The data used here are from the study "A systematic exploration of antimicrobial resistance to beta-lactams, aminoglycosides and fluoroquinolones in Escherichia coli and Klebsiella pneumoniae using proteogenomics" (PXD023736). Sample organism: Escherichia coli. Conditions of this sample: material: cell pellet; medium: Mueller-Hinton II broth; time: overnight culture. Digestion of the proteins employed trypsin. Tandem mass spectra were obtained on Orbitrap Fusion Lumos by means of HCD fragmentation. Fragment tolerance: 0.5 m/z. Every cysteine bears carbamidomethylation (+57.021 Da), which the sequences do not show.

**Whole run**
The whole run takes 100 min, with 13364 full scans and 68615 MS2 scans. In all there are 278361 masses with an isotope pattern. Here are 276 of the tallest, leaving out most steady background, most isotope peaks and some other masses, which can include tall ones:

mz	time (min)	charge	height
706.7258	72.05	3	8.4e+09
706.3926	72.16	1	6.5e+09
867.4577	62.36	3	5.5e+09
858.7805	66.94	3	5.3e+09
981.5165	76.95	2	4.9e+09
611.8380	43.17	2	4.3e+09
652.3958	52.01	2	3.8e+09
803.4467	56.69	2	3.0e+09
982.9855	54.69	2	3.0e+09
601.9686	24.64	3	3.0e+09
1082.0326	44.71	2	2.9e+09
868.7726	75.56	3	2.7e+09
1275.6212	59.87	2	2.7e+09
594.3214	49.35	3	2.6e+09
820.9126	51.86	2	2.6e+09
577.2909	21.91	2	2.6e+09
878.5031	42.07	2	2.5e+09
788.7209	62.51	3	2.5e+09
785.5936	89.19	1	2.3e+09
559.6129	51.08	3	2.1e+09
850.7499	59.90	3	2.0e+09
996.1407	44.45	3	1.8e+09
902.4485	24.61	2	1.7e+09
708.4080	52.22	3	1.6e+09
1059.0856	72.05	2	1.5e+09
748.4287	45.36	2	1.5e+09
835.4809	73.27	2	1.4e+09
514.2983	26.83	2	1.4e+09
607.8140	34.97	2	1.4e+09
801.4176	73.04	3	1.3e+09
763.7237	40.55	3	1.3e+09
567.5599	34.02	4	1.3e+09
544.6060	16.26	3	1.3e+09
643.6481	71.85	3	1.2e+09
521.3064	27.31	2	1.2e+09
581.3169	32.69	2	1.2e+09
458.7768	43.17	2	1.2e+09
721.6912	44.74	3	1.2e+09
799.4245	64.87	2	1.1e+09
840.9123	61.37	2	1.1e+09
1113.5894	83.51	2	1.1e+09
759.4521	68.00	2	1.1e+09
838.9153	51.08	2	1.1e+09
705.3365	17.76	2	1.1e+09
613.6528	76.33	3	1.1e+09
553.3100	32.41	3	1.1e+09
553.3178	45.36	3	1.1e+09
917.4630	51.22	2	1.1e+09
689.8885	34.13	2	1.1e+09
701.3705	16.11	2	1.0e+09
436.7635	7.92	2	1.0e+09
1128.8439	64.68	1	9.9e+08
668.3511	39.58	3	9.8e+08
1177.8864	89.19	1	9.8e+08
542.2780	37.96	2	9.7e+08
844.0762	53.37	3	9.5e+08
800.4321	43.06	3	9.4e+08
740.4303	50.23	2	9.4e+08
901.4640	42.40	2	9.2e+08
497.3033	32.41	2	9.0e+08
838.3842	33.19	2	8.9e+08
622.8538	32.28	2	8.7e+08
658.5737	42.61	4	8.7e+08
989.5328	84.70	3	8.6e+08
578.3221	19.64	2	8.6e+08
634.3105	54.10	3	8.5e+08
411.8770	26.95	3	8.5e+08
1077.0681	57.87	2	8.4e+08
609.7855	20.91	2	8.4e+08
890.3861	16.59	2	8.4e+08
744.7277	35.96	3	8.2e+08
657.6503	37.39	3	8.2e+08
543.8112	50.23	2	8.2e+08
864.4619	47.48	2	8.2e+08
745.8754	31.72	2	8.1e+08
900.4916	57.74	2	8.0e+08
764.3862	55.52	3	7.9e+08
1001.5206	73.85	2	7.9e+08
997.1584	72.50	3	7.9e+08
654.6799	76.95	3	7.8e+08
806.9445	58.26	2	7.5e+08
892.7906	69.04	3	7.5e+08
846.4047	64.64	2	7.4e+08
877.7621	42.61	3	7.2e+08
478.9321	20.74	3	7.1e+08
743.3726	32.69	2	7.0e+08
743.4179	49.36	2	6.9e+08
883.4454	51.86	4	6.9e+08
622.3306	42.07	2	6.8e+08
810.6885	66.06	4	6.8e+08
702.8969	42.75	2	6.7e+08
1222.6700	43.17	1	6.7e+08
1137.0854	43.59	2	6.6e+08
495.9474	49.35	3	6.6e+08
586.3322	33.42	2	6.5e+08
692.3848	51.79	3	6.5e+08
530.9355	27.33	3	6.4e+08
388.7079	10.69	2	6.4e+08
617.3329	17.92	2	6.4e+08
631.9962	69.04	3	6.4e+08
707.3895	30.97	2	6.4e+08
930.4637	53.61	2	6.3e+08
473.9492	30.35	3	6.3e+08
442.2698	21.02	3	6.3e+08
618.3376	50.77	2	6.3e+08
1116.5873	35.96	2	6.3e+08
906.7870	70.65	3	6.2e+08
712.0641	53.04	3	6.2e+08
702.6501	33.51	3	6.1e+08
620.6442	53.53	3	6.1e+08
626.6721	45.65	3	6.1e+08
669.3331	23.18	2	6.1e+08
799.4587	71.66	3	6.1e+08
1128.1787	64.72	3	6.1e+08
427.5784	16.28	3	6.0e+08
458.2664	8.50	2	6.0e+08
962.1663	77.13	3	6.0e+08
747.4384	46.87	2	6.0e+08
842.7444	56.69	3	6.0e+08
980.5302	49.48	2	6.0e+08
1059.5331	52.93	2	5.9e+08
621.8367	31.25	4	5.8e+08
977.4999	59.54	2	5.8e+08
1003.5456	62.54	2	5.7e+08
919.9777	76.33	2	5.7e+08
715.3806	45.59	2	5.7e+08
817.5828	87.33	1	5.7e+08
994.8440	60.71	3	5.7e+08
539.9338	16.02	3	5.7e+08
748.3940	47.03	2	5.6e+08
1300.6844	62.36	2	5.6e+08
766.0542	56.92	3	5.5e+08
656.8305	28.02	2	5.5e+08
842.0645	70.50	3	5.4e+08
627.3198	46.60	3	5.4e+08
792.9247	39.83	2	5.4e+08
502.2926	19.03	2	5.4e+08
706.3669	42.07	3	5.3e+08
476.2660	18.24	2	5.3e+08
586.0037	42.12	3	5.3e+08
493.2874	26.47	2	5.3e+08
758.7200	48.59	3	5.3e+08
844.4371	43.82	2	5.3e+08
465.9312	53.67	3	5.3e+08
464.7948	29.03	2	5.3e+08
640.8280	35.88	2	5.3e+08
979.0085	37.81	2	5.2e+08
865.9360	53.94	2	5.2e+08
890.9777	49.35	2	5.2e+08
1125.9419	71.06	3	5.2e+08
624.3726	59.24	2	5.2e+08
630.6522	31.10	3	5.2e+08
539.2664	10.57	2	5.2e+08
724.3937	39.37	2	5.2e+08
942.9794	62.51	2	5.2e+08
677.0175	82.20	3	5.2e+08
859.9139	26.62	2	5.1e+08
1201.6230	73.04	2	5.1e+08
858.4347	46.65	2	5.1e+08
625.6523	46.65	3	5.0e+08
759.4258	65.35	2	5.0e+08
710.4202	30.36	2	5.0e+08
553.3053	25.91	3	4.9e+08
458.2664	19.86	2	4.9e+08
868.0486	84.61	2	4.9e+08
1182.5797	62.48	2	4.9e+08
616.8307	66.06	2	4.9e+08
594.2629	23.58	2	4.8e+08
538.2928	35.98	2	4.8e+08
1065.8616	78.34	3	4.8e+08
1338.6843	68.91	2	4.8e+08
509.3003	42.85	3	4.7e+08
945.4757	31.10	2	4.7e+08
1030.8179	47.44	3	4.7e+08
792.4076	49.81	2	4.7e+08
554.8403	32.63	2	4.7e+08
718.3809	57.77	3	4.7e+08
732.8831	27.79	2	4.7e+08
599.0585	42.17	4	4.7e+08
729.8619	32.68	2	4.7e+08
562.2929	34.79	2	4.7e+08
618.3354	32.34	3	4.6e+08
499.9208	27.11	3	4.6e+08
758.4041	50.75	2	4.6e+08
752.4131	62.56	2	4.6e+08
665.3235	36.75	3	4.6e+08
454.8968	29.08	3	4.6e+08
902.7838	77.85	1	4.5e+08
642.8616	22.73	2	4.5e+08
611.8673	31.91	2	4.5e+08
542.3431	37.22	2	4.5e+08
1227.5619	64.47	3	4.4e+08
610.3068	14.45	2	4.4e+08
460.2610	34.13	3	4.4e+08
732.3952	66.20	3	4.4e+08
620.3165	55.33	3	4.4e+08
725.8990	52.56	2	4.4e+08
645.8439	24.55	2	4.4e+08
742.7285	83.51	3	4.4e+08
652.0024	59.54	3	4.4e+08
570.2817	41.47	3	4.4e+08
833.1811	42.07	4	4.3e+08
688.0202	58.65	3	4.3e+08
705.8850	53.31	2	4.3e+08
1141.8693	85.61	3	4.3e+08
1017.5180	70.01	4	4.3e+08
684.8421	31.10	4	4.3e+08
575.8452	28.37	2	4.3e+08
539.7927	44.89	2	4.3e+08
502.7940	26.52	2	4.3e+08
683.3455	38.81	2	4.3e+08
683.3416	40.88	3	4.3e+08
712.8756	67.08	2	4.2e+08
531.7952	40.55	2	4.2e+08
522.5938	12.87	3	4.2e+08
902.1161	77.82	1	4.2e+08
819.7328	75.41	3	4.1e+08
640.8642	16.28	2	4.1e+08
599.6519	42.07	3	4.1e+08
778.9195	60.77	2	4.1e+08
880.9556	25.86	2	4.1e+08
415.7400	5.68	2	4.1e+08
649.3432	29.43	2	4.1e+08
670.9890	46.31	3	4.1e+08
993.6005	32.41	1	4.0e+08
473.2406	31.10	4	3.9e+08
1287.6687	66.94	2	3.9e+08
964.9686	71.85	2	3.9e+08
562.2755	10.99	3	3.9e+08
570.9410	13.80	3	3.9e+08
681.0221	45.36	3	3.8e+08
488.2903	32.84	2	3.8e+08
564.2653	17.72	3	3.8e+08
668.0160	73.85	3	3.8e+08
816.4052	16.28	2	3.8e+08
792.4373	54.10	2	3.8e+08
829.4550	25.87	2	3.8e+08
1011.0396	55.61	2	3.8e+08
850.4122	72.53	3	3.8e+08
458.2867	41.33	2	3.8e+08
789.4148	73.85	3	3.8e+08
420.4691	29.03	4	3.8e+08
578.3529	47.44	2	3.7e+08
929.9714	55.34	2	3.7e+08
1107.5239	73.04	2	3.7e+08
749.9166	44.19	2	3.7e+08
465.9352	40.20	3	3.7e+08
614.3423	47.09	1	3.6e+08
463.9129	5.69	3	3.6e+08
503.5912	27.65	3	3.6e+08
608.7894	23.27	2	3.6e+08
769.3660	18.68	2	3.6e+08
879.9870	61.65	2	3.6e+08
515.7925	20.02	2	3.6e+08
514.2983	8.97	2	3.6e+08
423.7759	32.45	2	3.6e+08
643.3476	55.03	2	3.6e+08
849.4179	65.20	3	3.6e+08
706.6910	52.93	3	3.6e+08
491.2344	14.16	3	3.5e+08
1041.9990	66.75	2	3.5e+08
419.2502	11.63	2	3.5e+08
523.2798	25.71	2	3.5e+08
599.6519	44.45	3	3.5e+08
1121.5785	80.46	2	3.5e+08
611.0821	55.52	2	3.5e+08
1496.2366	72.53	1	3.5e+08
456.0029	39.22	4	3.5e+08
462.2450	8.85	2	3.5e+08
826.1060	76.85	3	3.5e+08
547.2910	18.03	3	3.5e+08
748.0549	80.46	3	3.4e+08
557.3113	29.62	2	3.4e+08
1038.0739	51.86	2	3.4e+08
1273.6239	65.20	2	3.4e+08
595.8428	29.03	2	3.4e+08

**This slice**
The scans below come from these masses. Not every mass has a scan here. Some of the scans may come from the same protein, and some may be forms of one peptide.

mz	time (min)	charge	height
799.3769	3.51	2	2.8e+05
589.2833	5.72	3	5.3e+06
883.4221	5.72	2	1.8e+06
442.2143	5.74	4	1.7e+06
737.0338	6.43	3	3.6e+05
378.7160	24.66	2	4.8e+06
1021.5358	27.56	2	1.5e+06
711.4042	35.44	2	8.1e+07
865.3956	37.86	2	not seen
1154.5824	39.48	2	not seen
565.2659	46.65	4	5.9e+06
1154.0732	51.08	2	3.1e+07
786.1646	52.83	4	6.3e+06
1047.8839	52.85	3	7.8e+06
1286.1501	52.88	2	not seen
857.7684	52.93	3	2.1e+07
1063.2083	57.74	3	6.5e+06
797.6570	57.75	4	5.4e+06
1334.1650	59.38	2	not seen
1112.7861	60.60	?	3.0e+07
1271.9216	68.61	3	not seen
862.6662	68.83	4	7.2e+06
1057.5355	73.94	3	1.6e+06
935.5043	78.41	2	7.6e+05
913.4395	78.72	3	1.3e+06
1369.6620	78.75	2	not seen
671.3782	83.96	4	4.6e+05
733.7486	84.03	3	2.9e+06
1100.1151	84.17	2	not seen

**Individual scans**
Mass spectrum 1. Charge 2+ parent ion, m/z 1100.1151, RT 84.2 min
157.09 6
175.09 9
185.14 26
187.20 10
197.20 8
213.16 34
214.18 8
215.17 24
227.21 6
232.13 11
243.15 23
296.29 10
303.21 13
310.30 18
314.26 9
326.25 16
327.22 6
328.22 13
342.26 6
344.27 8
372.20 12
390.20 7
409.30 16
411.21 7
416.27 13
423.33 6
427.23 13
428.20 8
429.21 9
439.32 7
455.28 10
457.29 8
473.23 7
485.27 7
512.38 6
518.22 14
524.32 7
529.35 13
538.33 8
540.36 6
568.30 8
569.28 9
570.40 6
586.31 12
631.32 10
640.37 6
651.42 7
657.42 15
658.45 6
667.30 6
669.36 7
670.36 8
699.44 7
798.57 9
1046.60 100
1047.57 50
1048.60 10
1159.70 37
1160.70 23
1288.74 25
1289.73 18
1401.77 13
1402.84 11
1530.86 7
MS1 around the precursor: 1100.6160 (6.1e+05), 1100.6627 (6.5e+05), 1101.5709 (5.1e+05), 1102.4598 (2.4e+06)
Peptide: VLLTLEELELPYEQILAGR
Certainty: confident, 99%
Ions assigned:
1046.60  y9
1047.57  y9 isotope
1159.70  y10
213.16  b2
185.14  a2
1288.74  y11
215.17  y2-NH3
1160.70  y10 isotope
1289.73  y11 isotope
326.25  b3
409.30  b4-H2O
657.42  y6
303.21  y3
1401.77  y12
529.35  y5
427.23  b4
416.27  y4
232.13  y2
1402.84  y12 isotope
175.09  y1
798.57  b7
669.36  b6
1530.86  y13
651.42  b6-H2O
658.45  y6 isotope
640.37  y6-NH3
540.36  b5
157.09  y1-H2O

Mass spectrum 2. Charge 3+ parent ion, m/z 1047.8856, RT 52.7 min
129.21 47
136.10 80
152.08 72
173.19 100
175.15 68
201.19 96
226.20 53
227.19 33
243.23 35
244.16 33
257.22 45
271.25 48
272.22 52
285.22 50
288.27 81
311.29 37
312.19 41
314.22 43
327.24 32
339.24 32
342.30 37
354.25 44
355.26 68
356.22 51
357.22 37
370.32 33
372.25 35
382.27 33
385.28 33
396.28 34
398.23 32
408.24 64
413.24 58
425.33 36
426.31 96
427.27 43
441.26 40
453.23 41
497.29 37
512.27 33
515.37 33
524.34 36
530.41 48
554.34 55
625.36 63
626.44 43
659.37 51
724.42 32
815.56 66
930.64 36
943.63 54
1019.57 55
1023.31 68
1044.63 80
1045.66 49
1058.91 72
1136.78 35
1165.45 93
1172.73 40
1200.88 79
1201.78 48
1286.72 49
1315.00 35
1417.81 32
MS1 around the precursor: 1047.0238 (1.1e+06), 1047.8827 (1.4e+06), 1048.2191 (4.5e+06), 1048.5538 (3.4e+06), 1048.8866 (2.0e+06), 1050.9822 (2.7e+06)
Peptide: SLATAAGAVAGGVAGQGVQSAMNKTQGVELEIR
Certainty: confident, 99%
Ions assigned:
173.19  a2
426.31  b5-H2O
201.19  b2
1165.45  y23 2+
288.27  y2
1044.63  y9
1200.88  y24 2+
1058.91  y20 2+
175.15  y1
355.26  b4-H2O
1023.31  y19 2+
815.56  y7
625.36  b8-H2O
554.34  b7-H2O
943.63  y8
272.22  b3
659.37  y5
1045.66  y9 isotope
1286.72  y11
530.41  y4
1172.73  y10
930.64  y17 2+
1136.78  y22 2+
515.37  b6
1417.81  y12
724.42  b9-H2O

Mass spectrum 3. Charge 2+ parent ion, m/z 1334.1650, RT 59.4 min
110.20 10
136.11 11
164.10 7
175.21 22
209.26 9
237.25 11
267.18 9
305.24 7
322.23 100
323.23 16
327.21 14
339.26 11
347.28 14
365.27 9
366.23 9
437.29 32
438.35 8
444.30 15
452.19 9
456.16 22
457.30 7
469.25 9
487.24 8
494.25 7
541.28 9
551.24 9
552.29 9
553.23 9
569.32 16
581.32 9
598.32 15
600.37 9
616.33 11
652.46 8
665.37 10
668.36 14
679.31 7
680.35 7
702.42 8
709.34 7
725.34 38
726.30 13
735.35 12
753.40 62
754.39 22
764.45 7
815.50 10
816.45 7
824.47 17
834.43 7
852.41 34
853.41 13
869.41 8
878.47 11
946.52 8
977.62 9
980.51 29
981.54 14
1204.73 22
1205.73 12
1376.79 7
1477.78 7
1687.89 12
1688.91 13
Peptide: TAEGGAEHVQPITGDNIVNVLDDFR
Certainty: fairly confident, 90%
Ions assigned:
322.23  y2
753.40  b8
725.34  a8
852.41  b9
437.29  y3
980.51  b10
1204.73  y10
754.39  b8 isotope
175.21  y1
824.47  a9
598.32  b7-H2O
981.54  b10 isotope
1688.91  y15 isotope
853.41  b9 isotope
1205.73  y10 isotope
735.35  b8-H2O
1687.89  y15
878.47  y7
616.33  b7
110.20  imm H
665.37  y5
552.29  y4
469.25  b6-H2O
977.62  y8
438.35  y3 isotope
487.24  b6
1376.79  y12
764.45  y6
834.43  b9-H2O
1477.78  y13
305.24  y2-NH3

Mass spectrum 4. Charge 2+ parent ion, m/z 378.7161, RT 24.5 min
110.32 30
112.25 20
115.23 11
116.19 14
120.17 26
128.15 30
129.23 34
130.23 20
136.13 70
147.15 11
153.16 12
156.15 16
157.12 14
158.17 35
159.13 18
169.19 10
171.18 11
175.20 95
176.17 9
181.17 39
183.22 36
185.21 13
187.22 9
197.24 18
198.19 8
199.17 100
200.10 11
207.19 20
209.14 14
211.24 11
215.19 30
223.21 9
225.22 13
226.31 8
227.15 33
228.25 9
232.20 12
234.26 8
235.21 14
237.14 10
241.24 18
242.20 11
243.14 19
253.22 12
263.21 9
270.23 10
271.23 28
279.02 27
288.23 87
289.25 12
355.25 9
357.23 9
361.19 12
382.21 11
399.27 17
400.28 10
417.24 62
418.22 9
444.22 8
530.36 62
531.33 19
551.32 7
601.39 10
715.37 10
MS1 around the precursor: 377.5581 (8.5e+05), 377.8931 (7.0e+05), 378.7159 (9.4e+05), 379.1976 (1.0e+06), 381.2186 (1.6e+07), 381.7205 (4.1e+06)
Peptide: QPELAAK
Certainty: leaning, 80%
Ions assigned:
129.23  y1-H2O
271.23  y3-H2O
209.14  b2-NH3
147.15  y1
355.25  b3

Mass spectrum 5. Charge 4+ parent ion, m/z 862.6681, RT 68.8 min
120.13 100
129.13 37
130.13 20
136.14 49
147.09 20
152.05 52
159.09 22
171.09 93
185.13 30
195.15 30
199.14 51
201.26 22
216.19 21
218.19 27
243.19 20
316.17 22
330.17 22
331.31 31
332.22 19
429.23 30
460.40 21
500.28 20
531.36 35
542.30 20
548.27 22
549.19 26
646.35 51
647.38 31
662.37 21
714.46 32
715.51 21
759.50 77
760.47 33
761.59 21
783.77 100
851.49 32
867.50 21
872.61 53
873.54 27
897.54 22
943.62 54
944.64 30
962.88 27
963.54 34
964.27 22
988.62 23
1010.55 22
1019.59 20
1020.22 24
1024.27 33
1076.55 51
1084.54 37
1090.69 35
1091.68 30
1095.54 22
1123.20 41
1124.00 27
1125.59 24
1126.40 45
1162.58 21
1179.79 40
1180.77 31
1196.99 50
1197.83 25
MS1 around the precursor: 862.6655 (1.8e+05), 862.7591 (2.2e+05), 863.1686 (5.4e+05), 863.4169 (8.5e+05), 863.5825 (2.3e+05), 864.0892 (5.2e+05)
Peptide: TPPEERDQAAIDASCKECDALFALLDAELAK
Certainty: confident, 99%
Ions assigned:
120.13  imm F
171.09  a2
759.50  y7
943.62  y9
872.61  y8
199.14  b2
646.35  y6
1123.20  b20 2+
1179.79  b21 2+
129.13  y1-H2O
531.36  y5
1090.69  y10
760.47  y7 isotope
331.31  y3
1091.68  y10 isotope
944.64  y9 isotope
873.54  y8 isotope
218.19  y2
548.27  b10 2+
1095.54  b10
201.26  y2-NH3
662.37  b12 2+
460.40  y4
147.09  y1

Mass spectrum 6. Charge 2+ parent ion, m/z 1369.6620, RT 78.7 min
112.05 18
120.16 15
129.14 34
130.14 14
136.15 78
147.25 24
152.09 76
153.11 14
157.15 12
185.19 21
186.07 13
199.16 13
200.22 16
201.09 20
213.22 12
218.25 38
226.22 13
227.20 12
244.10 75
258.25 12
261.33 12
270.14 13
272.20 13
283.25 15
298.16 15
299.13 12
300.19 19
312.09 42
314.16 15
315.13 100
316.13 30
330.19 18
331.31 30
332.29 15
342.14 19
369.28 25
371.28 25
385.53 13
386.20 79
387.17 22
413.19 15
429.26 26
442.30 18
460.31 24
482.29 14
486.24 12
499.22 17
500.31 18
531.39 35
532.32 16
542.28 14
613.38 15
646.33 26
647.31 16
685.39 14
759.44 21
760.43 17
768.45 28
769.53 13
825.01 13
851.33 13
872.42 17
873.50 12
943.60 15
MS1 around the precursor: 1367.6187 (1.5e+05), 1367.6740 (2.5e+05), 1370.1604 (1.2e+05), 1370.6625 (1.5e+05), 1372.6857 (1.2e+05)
Compared with scan 5, the neutral mass is about 709.33 Da lighter. Recurring here: that scan's y2, y3, y4, y5, y6, y7, y8 and y9. Shifted by that mass: that scan's b10 to 386.20 (b4 here).
Peptide: DQAAIDASCKECDALFALLDAELAK
Certainty: confident, 99%
Ions assigned:
315.13  b3
386.20  b4
244.10  b2
218.25  y2
531.39  y5
129.14  y1-H2O
331.31  y3
646.33  y6
147.25  y1
460.31  y4
387.17  b4 isotope
759.44  y7
442.30  y4-H2O
872.42  y8
499.22  b5
532.32  y5 isotope
200.22  y2-H2O
298.16  b3-NH3
120.16  imm F
943.60  y9
685.39  b7
482.29  b5-NH3
873.50  y8 isotope

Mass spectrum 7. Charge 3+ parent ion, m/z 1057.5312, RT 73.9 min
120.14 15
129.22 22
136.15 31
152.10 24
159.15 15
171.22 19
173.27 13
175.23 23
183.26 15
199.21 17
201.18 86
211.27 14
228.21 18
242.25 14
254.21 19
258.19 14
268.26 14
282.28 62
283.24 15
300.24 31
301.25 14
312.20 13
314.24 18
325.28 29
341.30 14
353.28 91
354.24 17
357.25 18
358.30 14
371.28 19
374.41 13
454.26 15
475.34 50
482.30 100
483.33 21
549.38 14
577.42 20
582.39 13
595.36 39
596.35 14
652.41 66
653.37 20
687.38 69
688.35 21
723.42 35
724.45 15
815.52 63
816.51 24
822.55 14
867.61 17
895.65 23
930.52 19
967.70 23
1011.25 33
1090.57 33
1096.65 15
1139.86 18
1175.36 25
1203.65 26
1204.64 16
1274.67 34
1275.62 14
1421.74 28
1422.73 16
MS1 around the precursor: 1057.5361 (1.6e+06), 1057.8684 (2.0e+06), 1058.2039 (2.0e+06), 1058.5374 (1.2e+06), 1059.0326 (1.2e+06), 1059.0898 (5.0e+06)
Peptide: (pyro)-QAVAEIGAVASGISGSGPTLFALCDKPDTAQR
Certainty: confident, 99%
Ions assigned:
482.30  b5
353.28  b4
687.38  y6
652.41  b7
815.52  y7
282.28  b3
475.34  y4
595.36  b6
723.42  b8
1274.67  y11
1090.57  y9
1011.25  y19 2+
325.28  a4
1421.74  y12
1203.65  y10
1175.36  y23 2+
816.51  y7 isotope
895.65  y16 2+
967.70  y18 2+
175.23  y1
688.35  y6 isotope
483.33  b5 isotope
577.42  b6-H2O
653.37  b7 isotope
254.21  a3
930.52  y8
1139.86  y22 2+
357.25  y3-NH3
354.24  b4 isotope
1422.73  y12 isotope
1204.64  y10 isotope
724.45  b8 isotope
454.26  a5
183.26  b2
120.14  imm F
596.35  b6 isotope
822.55  b9
1275.62  y11 isotope
374.41  y3

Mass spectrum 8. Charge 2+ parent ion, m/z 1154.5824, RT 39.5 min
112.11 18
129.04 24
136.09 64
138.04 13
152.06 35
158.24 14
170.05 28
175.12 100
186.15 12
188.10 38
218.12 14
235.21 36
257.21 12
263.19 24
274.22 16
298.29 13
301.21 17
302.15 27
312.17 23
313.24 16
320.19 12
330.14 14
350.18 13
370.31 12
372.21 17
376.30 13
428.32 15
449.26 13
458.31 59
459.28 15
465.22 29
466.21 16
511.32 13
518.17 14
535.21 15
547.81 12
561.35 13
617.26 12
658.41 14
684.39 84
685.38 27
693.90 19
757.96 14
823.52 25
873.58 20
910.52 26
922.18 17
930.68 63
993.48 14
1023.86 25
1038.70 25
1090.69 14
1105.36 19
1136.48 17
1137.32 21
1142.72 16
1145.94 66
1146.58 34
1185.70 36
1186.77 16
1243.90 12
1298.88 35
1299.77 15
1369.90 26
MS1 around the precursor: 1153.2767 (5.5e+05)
Peptide: VYGENACQALFQSRPEAIVR
Certainty: confident, 99%
Ions assigned:
175.12  y1
684.39  y6
1145.94  precursor-H2O 2+
136.09  imm Y
930.68  y16 2+
458.31  y4
235.21  a2
685.38  y6 isotope
302.15  b3-H2O
910.52  y8-NH3
1023.86  y18 2+
823.52  y7-NH3
263.19  b2
873.58  y15 2+
1105.36  y19 2+
693.90  y12 2+
922.18  b8
274.22  y2
535.21  a5
459.28  y4 isotope
993.48  b9
658.41  y11 2+
757.96  y13 2+
449.26  b4
617.26  b6-NH3
370.31  y3-NH3
257.21  y2-NH3
320.19  b3

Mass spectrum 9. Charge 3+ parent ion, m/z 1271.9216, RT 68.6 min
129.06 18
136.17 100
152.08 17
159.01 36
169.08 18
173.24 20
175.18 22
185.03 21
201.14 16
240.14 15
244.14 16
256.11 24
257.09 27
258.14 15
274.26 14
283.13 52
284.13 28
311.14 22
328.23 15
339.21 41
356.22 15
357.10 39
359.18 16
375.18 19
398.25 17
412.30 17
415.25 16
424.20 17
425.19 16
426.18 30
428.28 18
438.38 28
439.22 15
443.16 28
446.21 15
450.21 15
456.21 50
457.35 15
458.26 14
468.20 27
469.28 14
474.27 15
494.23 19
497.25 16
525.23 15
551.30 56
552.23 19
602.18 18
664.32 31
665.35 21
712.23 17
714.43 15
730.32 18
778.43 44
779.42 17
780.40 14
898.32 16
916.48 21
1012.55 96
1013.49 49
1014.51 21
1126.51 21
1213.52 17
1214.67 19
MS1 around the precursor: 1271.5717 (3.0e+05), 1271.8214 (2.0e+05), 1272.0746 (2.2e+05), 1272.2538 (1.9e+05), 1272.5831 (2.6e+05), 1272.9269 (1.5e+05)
Peptide: N(deam)GTTVQQWVSQAGAQDCVLALENESNPHNLGGMMR
Certainty: fairly confident, 85%
Ions assigned:
1012.55  y9
551.30  y5
456.21  b5-H2O
1013.49  y9 isotope
778.43  y7
357.10  b4-H2O
159.01  imm W
664.32  y6
257.09  b3-NH3
256.11  b3-H2O
175.18  y1
1126.51  y10
916.48  b8
173.24  b2
494.23  y4
375.18  b4
552.23  y5 isotope
602.18  b6
730.32  b7
1213.52  y11
779.42  y7 isotope
457.35  b5-H2O isotope
474.27  b5
274.26  b3

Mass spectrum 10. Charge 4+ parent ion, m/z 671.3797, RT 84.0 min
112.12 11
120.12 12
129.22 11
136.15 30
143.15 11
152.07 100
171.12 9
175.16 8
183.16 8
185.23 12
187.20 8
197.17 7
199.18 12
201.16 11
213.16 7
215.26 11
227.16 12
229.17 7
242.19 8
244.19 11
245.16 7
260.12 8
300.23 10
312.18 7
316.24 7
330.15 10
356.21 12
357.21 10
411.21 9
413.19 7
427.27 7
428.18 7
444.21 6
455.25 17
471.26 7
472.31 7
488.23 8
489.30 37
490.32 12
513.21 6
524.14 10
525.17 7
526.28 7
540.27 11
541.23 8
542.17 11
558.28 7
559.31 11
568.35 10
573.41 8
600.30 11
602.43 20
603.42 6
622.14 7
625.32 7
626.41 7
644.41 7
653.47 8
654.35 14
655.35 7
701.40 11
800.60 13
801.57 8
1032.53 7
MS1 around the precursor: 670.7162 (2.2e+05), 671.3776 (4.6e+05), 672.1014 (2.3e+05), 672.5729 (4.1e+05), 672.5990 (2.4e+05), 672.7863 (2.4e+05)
Peptide: no reliable match

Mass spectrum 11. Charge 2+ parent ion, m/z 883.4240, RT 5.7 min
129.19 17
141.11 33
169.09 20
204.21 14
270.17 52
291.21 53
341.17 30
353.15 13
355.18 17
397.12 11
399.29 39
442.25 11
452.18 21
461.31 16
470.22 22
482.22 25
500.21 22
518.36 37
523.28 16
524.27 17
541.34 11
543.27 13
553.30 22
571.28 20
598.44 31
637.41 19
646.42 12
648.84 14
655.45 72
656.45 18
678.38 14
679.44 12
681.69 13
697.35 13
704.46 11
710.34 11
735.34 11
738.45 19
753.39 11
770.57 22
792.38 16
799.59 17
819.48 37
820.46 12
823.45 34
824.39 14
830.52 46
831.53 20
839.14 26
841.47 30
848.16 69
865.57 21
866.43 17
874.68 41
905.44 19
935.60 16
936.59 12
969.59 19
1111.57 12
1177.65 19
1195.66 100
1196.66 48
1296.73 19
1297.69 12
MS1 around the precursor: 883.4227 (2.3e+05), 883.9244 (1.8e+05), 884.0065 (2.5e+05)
Peptide: APGDETPEKADHGGISGK
Certainty: confident, 99%
Ions assigned:
1195.66  y12
655.45  y7
848.16  y17 2+
291.21  y3
1196.66  y12 isotope
874.68  precursor-H2O 2+
518.36  y6
141.11  a2
598.44  y12 2+
341.17  b4
841.47  y9
553.30  b6-H2O
770.57  y8
470.22  b5
452.18  b5-H2O
571.28  b6
169.09  b2
969.59  y10
1177.65  y12-H2O
738.45  b15 2+
1296.73  y13
637.41  y7-H2O
656.45  y7 isotope
129.19  y1-H2O
799.59  y16 2+
461.31  y5
648.84  y13 2+
204.21  y2
543.27  a6
1111.57  b11
1297.69  y13 isotope
753.39  y8-NH3
442.25  a5

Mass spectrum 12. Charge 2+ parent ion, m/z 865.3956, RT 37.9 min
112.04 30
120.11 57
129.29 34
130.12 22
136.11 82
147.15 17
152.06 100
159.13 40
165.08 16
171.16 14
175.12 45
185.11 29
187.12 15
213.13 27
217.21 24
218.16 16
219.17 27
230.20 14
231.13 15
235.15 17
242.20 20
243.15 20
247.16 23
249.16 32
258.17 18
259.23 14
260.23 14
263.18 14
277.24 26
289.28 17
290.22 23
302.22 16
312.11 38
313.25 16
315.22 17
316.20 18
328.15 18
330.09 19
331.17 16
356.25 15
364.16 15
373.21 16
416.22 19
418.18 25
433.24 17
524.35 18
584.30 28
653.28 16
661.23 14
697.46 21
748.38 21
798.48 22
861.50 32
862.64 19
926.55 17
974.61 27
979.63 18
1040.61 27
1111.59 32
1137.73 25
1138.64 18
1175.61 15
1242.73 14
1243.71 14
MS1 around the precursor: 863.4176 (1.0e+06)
Peptide: WMDWANQTLSNAHR
Certainty: confident, 99%
Ions assigned:
175.12  y1
312.11  y2
1111.59  y10
584.30  y5
1040.61  y9
290.22  a2
798.48  y7
697.46  y6
926.55  y8
433.24  b3

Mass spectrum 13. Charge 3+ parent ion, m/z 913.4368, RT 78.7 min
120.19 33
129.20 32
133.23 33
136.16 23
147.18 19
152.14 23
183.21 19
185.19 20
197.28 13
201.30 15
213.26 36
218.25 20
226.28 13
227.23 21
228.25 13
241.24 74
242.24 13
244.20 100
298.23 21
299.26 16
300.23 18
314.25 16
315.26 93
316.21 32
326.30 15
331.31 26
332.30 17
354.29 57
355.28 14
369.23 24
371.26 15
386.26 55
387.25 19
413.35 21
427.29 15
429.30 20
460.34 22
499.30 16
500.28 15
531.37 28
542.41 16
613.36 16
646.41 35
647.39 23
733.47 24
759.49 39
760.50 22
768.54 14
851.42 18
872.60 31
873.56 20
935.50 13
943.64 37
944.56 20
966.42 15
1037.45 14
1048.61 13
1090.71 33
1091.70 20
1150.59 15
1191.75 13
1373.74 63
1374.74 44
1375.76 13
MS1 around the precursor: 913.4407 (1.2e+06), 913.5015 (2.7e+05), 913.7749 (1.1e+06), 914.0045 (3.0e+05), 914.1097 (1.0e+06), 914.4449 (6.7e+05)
Same neutral mass as scan 6, at another charge and at about the same time. Shared peaks include scan 6's y2, y3, y4, y5, y6, y7, y8 and y9.
Peptide: DQAAIDASCKECDALFALLDAELAK
Certainty: confident, 99%
Ions assigned:
244.20  b2
315.26  b3
386.26  b4
759.49  y7
943.64  y9
646.41  y6
1090.71  y10
120.19  imm F
129.20  y1-H2O
872.60  y8
531.37  y5
331.31  y3
369.23  b4-NH3
760.50  y7 isotope
460.34  y4
227.23  b2-NH3
298.23  b3-NH3
944.56  y9 isotope
218.25  y2
1091.70  y10 isotope
873.56  y8 isotope
387.25  b4 isotope
147.18  y1
499.30  b5
314.25  y3-NH3
201.30  y2-NH3
768.54  b14 2+

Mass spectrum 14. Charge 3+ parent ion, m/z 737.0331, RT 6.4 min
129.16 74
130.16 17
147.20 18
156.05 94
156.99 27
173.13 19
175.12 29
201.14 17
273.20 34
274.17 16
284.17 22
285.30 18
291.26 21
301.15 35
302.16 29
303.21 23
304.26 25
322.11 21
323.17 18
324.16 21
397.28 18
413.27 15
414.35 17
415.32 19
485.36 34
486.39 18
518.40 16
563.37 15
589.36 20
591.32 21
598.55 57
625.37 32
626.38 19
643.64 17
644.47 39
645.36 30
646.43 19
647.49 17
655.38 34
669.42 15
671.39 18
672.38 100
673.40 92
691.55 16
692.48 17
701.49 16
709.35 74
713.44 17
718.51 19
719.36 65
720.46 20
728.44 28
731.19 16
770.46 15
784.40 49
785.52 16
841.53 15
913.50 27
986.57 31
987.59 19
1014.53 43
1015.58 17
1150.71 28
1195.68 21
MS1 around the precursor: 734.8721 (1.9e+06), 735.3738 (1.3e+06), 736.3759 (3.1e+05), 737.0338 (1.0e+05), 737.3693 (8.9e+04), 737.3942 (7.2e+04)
Against scan 11, the neutral mass is about 443.24 Da heavier. The peaks in common include that scan's y3, y6, y7, y8, y9, y12 and y12 2+. Shifted by that mass: that scan's b4 to 784.40 (b8 here), b5 to 913.50 (b9 here), b6 to 1014.53 (b10 here).
Peptide: TVSRAPGDETPEKADHGGISGK
Certainty: confident, 99%
Ions assigned:
129.16  y1-H2O
598.55  y12 2+
784.40  b8
1014.53  b10
485.36  y10 2+
655.38  y7
913.50  b9
291.26  y3
1195.68  y12
589.36  y12-H2O 2+ or y18 3+
173.13  a2
147.20  y1
713.44  y14 2+
201.14  b2
1015.58  b10 isotope
731.19  precursor-H2O 3+
518.40  y6
785.52  b8 isotope
770.46  y8
669.42  b7
841.53  y9

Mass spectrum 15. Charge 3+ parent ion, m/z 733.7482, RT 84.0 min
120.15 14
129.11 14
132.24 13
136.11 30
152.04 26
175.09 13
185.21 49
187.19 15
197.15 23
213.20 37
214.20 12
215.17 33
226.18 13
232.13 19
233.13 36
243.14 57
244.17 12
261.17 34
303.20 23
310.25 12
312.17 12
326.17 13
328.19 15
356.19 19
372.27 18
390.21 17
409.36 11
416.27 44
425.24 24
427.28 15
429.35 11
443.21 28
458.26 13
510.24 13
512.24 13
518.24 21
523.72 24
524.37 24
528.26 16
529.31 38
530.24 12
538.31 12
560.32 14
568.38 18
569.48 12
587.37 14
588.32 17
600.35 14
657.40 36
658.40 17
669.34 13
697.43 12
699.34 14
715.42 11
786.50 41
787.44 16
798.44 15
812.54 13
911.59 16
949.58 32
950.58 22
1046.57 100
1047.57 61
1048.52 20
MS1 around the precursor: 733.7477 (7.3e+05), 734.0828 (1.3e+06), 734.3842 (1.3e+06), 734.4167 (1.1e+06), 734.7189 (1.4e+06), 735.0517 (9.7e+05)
The same neutral mass as scan 1, at another charge and at about the same time. Recurring here: that scan's b7, y1, y2, y3, y4, y5, y6 and y9.
Peptide: VLLTLEELELPYEQILAGR
Certainty: confident, 99%
Ions assigned:
1046.57  y9
1047.57  y9 isotope
185.21  a2
416.27  y4
786.50  y7
529.31  y5
213.20  b2
657.40  y6
215.17  y2-NH3
949.58  y8
136.11  imm Y
523.72  y9 2+
303.20  y3
950.58  y8 isotope
232.13  y2
568.38  b10-H2O 2+
658.40  y6 isotope
787.44  y7 isotope
911.59  b8
427.28  b4
798.44  b7
669.34  b6
326.17  b3
175.09  y1
530.24  y5 isotope

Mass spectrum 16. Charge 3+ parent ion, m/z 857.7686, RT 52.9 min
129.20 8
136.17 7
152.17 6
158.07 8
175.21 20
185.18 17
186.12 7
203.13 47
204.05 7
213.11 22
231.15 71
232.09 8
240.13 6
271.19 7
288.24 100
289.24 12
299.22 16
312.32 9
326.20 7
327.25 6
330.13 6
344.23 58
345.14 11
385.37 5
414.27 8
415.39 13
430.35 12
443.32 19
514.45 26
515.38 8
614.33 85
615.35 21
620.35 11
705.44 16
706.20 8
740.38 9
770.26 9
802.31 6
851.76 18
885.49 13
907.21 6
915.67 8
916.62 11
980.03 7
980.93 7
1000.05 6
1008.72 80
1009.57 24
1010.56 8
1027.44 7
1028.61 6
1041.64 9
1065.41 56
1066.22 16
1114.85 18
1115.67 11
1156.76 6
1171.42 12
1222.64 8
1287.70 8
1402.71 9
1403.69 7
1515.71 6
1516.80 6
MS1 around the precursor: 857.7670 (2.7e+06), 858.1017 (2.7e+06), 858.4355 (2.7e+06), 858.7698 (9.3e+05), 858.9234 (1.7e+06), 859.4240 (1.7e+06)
Peptide: MVLVLGQEYEGLPDAARDPNDLR
Certainty: confident, 99%
Ions assigned:
288.24  y2
614.33  y5
1008.72  y18 2+
231.15  b2
344.23  b3
1065.41  y19 2+
203.13  a2
514.45  y9 2+
213.11  b2-H2O
615.35  y5 isotope
175.21  y1
443.32  b4
1114.85  y20 2+
705.44  y13 2+
885.49  y7
415.39  a4
1171.42  y21 2+
620.35  y11 2+
770.26  y14 2+
414.27  y11 3+
1222.64  y11-NH3
158.07  y1-NH3
136.17  imm Y
326.20  b3-H2O
1027.44  y9
271.19  y2-NH3
385.37  y3-H2O

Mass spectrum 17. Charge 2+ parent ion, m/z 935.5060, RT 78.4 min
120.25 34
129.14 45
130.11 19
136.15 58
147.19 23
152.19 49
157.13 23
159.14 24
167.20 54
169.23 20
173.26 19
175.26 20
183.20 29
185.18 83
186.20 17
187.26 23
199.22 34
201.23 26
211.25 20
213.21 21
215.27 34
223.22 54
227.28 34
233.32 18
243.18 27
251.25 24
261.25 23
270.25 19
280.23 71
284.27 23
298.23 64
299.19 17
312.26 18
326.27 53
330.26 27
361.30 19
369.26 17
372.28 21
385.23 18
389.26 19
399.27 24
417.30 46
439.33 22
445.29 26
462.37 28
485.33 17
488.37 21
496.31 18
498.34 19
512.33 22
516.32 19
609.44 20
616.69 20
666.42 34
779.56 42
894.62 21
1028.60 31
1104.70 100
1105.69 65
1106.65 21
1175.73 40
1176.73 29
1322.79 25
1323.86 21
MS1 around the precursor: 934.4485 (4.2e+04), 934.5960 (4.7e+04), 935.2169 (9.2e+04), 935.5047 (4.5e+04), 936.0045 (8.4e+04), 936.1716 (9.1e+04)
Peptide: SYPSLFAPLDLGFTTLK
Certainty: confident, 99%
Ions assigned:
1104.70  y10
1105.69  y10 isotope
136.15  imm Y
223.22  a2
417.30  b4-H2O
129.14  y1-H2O
779.56  y7
1175.73  y11
666.42  y6
120.25  imm F
1176.73  y11 isotope
462.37  y4
243.18  y2-NH3
330.26  b3-H2O
445.29  y4-NH3
1322.79  y12
251.25  b2
147.19  y1
894.62  y8
1323.86  y12 isotope
609.44  y5
361.30  y3

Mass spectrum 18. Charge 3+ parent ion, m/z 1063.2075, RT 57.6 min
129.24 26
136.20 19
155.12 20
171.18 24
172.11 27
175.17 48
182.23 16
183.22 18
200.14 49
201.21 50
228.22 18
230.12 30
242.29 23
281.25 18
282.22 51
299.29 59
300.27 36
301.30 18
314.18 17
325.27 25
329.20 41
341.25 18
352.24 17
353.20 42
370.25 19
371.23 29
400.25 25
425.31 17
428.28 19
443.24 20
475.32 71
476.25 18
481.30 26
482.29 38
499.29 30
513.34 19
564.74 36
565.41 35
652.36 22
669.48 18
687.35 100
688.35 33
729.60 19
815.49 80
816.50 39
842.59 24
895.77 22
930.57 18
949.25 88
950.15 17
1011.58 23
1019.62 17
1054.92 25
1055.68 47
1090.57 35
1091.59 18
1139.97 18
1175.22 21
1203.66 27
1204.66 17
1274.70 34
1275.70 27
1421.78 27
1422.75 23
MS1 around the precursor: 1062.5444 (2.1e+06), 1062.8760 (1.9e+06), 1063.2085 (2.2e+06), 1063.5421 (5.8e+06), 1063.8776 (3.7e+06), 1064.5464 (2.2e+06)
Compared with scan 7, the neutral mass is about 17.03 Da heavier. Recurring here: scan 7's y8, y9, y10, y11, y12, y16 2+, y22 2+ and y23 2+. Moved by the same mass: scan 7's b2 to 200.14, b3 to 299.29, b4 to 370.25, b5 to 499.29, b7 to 669.48.
Peptide: QAVAEIGAVASGISGSGPTLFALCDKPDTAQR
Certainty: confident, 99%
Ions assigned:
687.35  y6
815.49  y7
475.32  y4
299.29  b3
282.22  b3-NH3
200.14  b2
175.17  y1
353.20  b4-NH3
816.50  y7 isotope
482.29  b5-NH3
1090.57  y9
1274.70  y11
688.35  y6 isotope
499.29  b5
1275.70  y11 isotope
172.11  a2
1421.78  y12
1203.66  y10
481.30  b5-H2O
1422.75  y12 isotope
895.77  y16 2+
652.36  b7-NH3
1175.22  y23 2+
370.25  b4
1091.59  y9 isotope
281.25  b3-H2O
183.22  b2-NH3
476.25  y4 isotope
669.48  b7
930.57  y8
1139.97  y22 2+
1204.66  y10 isotope
352.24  b4-H2O
182.23  b2-H2O

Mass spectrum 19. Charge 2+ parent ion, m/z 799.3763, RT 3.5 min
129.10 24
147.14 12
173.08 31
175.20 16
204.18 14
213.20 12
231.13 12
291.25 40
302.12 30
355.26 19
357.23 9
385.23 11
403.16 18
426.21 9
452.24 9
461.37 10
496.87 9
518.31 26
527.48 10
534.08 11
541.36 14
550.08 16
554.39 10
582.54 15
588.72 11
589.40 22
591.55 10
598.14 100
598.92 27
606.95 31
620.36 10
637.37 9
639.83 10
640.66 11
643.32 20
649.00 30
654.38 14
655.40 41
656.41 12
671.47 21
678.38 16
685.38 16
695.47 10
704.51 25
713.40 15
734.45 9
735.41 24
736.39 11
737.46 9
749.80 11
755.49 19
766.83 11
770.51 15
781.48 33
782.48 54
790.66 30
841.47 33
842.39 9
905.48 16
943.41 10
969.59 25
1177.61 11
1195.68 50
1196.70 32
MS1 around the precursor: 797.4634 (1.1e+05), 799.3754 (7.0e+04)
Compared with scan 11, the neutral mass is about 168.10 Da lighter. Shared peaks include that scan's y5, y6, y7, y8, y9, y10, y12 and y13 2+. Moved by the same mass: scan 11's b4 to 173.08 (b2 here), b5 to 302.12 (b3 here), b6 to 403.16 (b4 here), b11 to 943.41 (b9 here).
Peptide: GDETPEKADHGGISGK
Certainty: confident, 99%
Ions assigned:
598.14  b12 2+ or y12 2+
1195.68  y12
655.40  y7
291.25  y3
841.47  y9
1196.70  y12 isotope
173.08  b2
649.00  y13 2+
790.66  precursor-H2O 2+
302.12  b3
518.31  y6
969.59  y10
129.10  y1-H2O
403.16  b4
550.08  y11 2+
770.51  y8
713.40  y14 2+
204.18  y2
656.41  y7 isotope
147.14  y1
385.23  b4-H2O
1177.61  y12-H2O or b12-NH3
461.37  y5
943.41  b9
842.39  y9 isotope
637.37  y7-H2O

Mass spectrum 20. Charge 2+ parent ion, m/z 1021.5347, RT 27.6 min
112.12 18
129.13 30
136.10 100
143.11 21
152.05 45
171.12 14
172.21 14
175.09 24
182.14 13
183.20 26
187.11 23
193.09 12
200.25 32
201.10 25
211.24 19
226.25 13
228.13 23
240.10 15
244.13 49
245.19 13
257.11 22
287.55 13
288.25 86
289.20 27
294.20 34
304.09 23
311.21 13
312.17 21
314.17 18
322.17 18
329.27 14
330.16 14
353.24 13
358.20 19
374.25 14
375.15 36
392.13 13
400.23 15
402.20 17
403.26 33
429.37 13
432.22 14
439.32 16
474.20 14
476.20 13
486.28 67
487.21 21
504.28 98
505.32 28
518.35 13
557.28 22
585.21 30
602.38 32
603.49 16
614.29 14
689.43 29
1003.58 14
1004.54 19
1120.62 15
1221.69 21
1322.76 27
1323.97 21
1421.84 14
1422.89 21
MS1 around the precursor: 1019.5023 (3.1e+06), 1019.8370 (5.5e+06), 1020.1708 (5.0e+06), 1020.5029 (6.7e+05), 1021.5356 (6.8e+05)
Peptide: QAGYTVVTTSSEQGKPLFK selected as M+1
Certainty: confident, 99%
Ions assigned:
136.10  imm Y
504.28  y4
486.28  y4-H2O
294.20  y2
403.26  b4-NH3
200.25  b2
602.38  b6-H2O or y11-H2O 2+
129.13  y1-H2O
689.43  y6
505.32  y4 isotope
1322.76  y12
183.20  b2-NH3
257.11  b3
487.21  y4-H2O isotope
1221.69  y11
402.20  b4-H2O
1120.62  y10
240.10  b3-NH3
1421.84  y13
392.13  a4
182.14  b2-H2O

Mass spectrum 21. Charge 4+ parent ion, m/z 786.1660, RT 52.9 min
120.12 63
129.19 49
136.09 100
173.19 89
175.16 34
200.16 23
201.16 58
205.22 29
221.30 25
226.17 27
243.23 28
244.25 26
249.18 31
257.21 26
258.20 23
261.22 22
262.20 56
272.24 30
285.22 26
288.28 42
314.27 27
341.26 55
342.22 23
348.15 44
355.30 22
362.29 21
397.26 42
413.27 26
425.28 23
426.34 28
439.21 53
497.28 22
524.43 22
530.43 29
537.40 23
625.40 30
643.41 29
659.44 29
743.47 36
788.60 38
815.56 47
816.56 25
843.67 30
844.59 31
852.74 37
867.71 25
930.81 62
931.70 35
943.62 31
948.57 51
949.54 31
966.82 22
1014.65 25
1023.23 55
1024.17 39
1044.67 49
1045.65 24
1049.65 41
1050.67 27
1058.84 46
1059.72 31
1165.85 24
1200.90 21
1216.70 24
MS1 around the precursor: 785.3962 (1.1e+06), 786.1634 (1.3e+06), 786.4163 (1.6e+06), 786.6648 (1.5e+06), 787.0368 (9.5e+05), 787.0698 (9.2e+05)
The same neutral mass as scan 2, in a different charge state and at about the same time. The peaks in common include scan 2's y5, y7, y8, y9, y17 2+, y19 2+, y20 2+ and y24 2+.
Peptide: SLATAAGAVAGGVAGQGVQSAMNKTQGVELEIR
Certainty: confident, 99%
Ions assigned:
173.19  a2
930.81  y17 2+
201.16  b2
1023.23  y19 2+
1044.67  y9
815.56  y7
1058.84  y20 2+
288.28  y2
1049.65  b24 2+
788.60  y14 2+
852.74  y15 2+
175.16  y1
943.62  y8
272.24  b3
625.40  b8-H2O
643.41  b8
659.44  y5
530.43  y4
426.34  b5-H2O
816.56  y7 isotope
1045.65  y9 isotope
497.28  b6-H2O
355.30  b4-H2O
1200.90  y24 2+

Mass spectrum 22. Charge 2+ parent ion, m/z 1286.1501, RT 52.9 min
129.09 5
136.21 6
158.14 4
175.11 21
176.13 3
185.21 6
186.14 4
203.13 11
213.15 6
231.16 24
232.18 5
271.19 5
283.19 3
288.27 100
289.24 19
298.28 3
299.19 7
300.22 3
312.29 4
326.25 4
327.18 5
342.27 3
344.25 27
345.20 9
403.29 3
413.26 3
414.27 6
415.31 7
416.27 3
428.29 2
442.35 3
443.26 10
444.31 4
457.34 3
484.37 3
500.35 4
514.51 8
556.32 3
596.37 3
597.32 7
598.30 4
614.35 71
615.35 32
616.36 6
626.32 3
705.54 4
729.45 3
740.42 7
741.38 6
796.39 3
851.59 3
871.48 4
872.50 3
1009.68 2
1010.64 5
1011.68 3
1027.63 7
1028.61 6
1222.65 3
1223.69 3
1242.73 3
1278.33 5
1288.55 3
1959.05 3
Same neutral mass as scan 16, in a different charge state and at about the same time. Recurring here: that scan's b2, b3, b4, y1, y2, y5, y9 and y13 2+.
Peptide: MVLVLGQEYEGLPDAARDPNDLR
Certainty: confident, 99%
Ions assigned:
288.27  y2
614.35  y5
615.35  y5 isotope
344.25  b3
231.16  b2
175.11  y1
203.13  a2
443.26  b4
415.31  a4
1027.63  y9
597.32  y5-NH3
136.21  imm Y
213.15  b2-H2O
1028.61  y9 isotope
327.18  b3-NH3
271.19  y2-NH3
158.14  y1-NH3
705.54  y13 2+
500.35  y4-NH3
326.25  b3-H2O
598.30  y5-NH3 isotope
729.45  y6
1222.65  y11-NH3
851.59  y15 2+
556.32  b5
1959.05  y17
403.29  y3
1009.68  y9-H2O

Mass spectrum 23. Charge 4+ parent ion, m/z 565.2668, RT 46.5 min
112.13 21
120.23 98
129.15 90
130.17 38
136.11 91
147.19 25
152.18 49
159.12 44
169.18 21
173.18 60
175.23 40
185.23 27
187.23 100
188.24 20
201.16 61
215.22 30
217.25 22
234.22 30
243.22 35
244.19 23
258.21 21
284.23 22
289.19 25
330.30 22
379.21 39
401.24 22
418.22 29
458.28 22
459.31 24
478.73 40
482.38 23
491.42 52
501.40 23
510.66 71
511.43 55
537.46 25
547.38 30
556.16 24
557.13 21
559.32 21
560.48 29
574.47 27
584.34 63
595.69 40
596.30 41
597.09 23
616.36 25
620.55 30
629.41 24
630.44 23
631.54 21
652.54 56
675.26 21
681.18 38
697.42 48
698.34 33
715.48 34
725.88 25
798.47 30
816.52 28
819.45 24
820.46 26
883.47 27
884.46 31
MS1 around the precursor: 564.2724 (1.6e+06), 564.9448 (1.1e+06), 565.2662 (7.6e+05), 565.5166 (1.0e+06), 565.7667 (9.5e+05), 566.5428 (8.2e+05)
Compared with scan 12, this peptide measures about 528.26 Da heavier. Shared peaks include scan 12's y1, y5, y6 and y7.
Peptide: AEAEKWMDWANQTLSNAHR
Certainty: fairly confident, 90%
Ions assigned:
584.34  y5
201.16  b2
173.18  a2
697.42  y6
159.12  imm W
175.23  y1
715.48  b6
798.47  y7
574.47  b9 2+
401.24  b4

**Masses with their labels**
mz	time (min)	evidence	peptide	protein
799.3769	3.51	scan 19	GDETPEKADHGGISGK	yfiF
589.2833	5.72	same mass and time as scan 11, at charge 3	APGDETPEKADHGGISGK	yfiF
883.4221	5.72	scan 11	APGDETPEKADHGGISGK	yfiF
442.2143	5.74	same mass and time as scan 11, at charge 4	APGDETPEKADHGGISGK	yfiF
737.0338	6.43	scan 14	TVSRAPGDETPEKADHGGISGK	yfiF
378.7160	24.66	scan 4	QPELAAK (uncertain)	thrB, if the peptide is right
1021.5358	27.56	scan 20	QAGYTVVTTSSEQGKPLFK selected as M+1	yfiF
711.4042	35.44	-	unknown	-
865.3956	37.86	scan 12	WMDWANQTLSNAHR	gstB
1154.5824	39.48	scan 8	VYGENACQALFQSRPEAIVR	yfiF
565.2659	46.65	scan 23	AEAEKWMDWANQTLSNAHR	gstB
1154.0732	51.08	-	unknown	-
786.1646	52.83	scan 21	SLATAAGAVAGGVAGQGVQSAMNKTQGVELEIR	slyB
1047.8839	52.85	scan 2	SLATAAGAVAGGVAGQGVQSAMNKTQGVELEIR	slyB
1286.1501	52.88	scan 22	MVLVLGQEYEGLPDAARDPNDLR	yfiF
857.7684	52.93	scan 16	MVLVLGQEYEGLPDAARDPNDLR	yfiF
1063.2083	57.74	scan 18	QAVAEIGAVASGISGSGPTLFALCDKPDTAQR	thrB
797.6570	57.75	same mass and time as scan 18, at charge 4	QAVAEIGAVASGISGSGPTLFALCDKPDTAQR	thrB
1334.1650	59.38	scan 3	TAEGGAEHVQPITGDNIVNVLDDFR	yfiF
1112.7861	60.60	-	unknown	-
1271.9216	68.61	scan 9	N(deam)GTTVQQWVSQAGAQDCVLALENESNPHNLGGMMR	yfiF
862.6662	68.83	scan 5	TPPEERDQAAIDASCKECDALFALLDAELAK	gstB
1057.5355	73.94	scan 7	(pyro)-QAVAEIGAVASGISGSGPTLFALCDKPDTAQR	thrB
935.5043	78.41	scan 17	SYPSLFAPLDLGFTTLK	fadH
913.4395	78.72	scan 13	DQAAIDASCKECDALFALLDAELAK	gstB
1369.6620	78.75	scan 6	DQAAIDASCKECDALFALLDAELAK	gstB
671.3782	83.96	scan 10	unknown	-
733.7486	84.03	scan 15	VLLTLEELELPYEQILAGR	gstB
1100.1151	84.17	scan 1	VLLTLEELELPYEQILAGR	gstB

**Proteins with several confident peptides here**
- Scans 1, 5, 6, 12, 13, 15 and 23: 5 peptides of Glutathione S-transferase GstB (gstB, P0ACA7). These scans cover residues 16-34, 93-111 and 120-150 of its 208 residues.
- Scans 3, 8, 9, 11, 14, 16, 19, 20 and 22: 8 peptides of Uncharacterized tRNA/rRNA methyltransferase YfiF (yfiF, P0AGJ6). These scans cover residues 71-92, 110-129, 182-216, 242-285 and 292-314 of its 345 residues.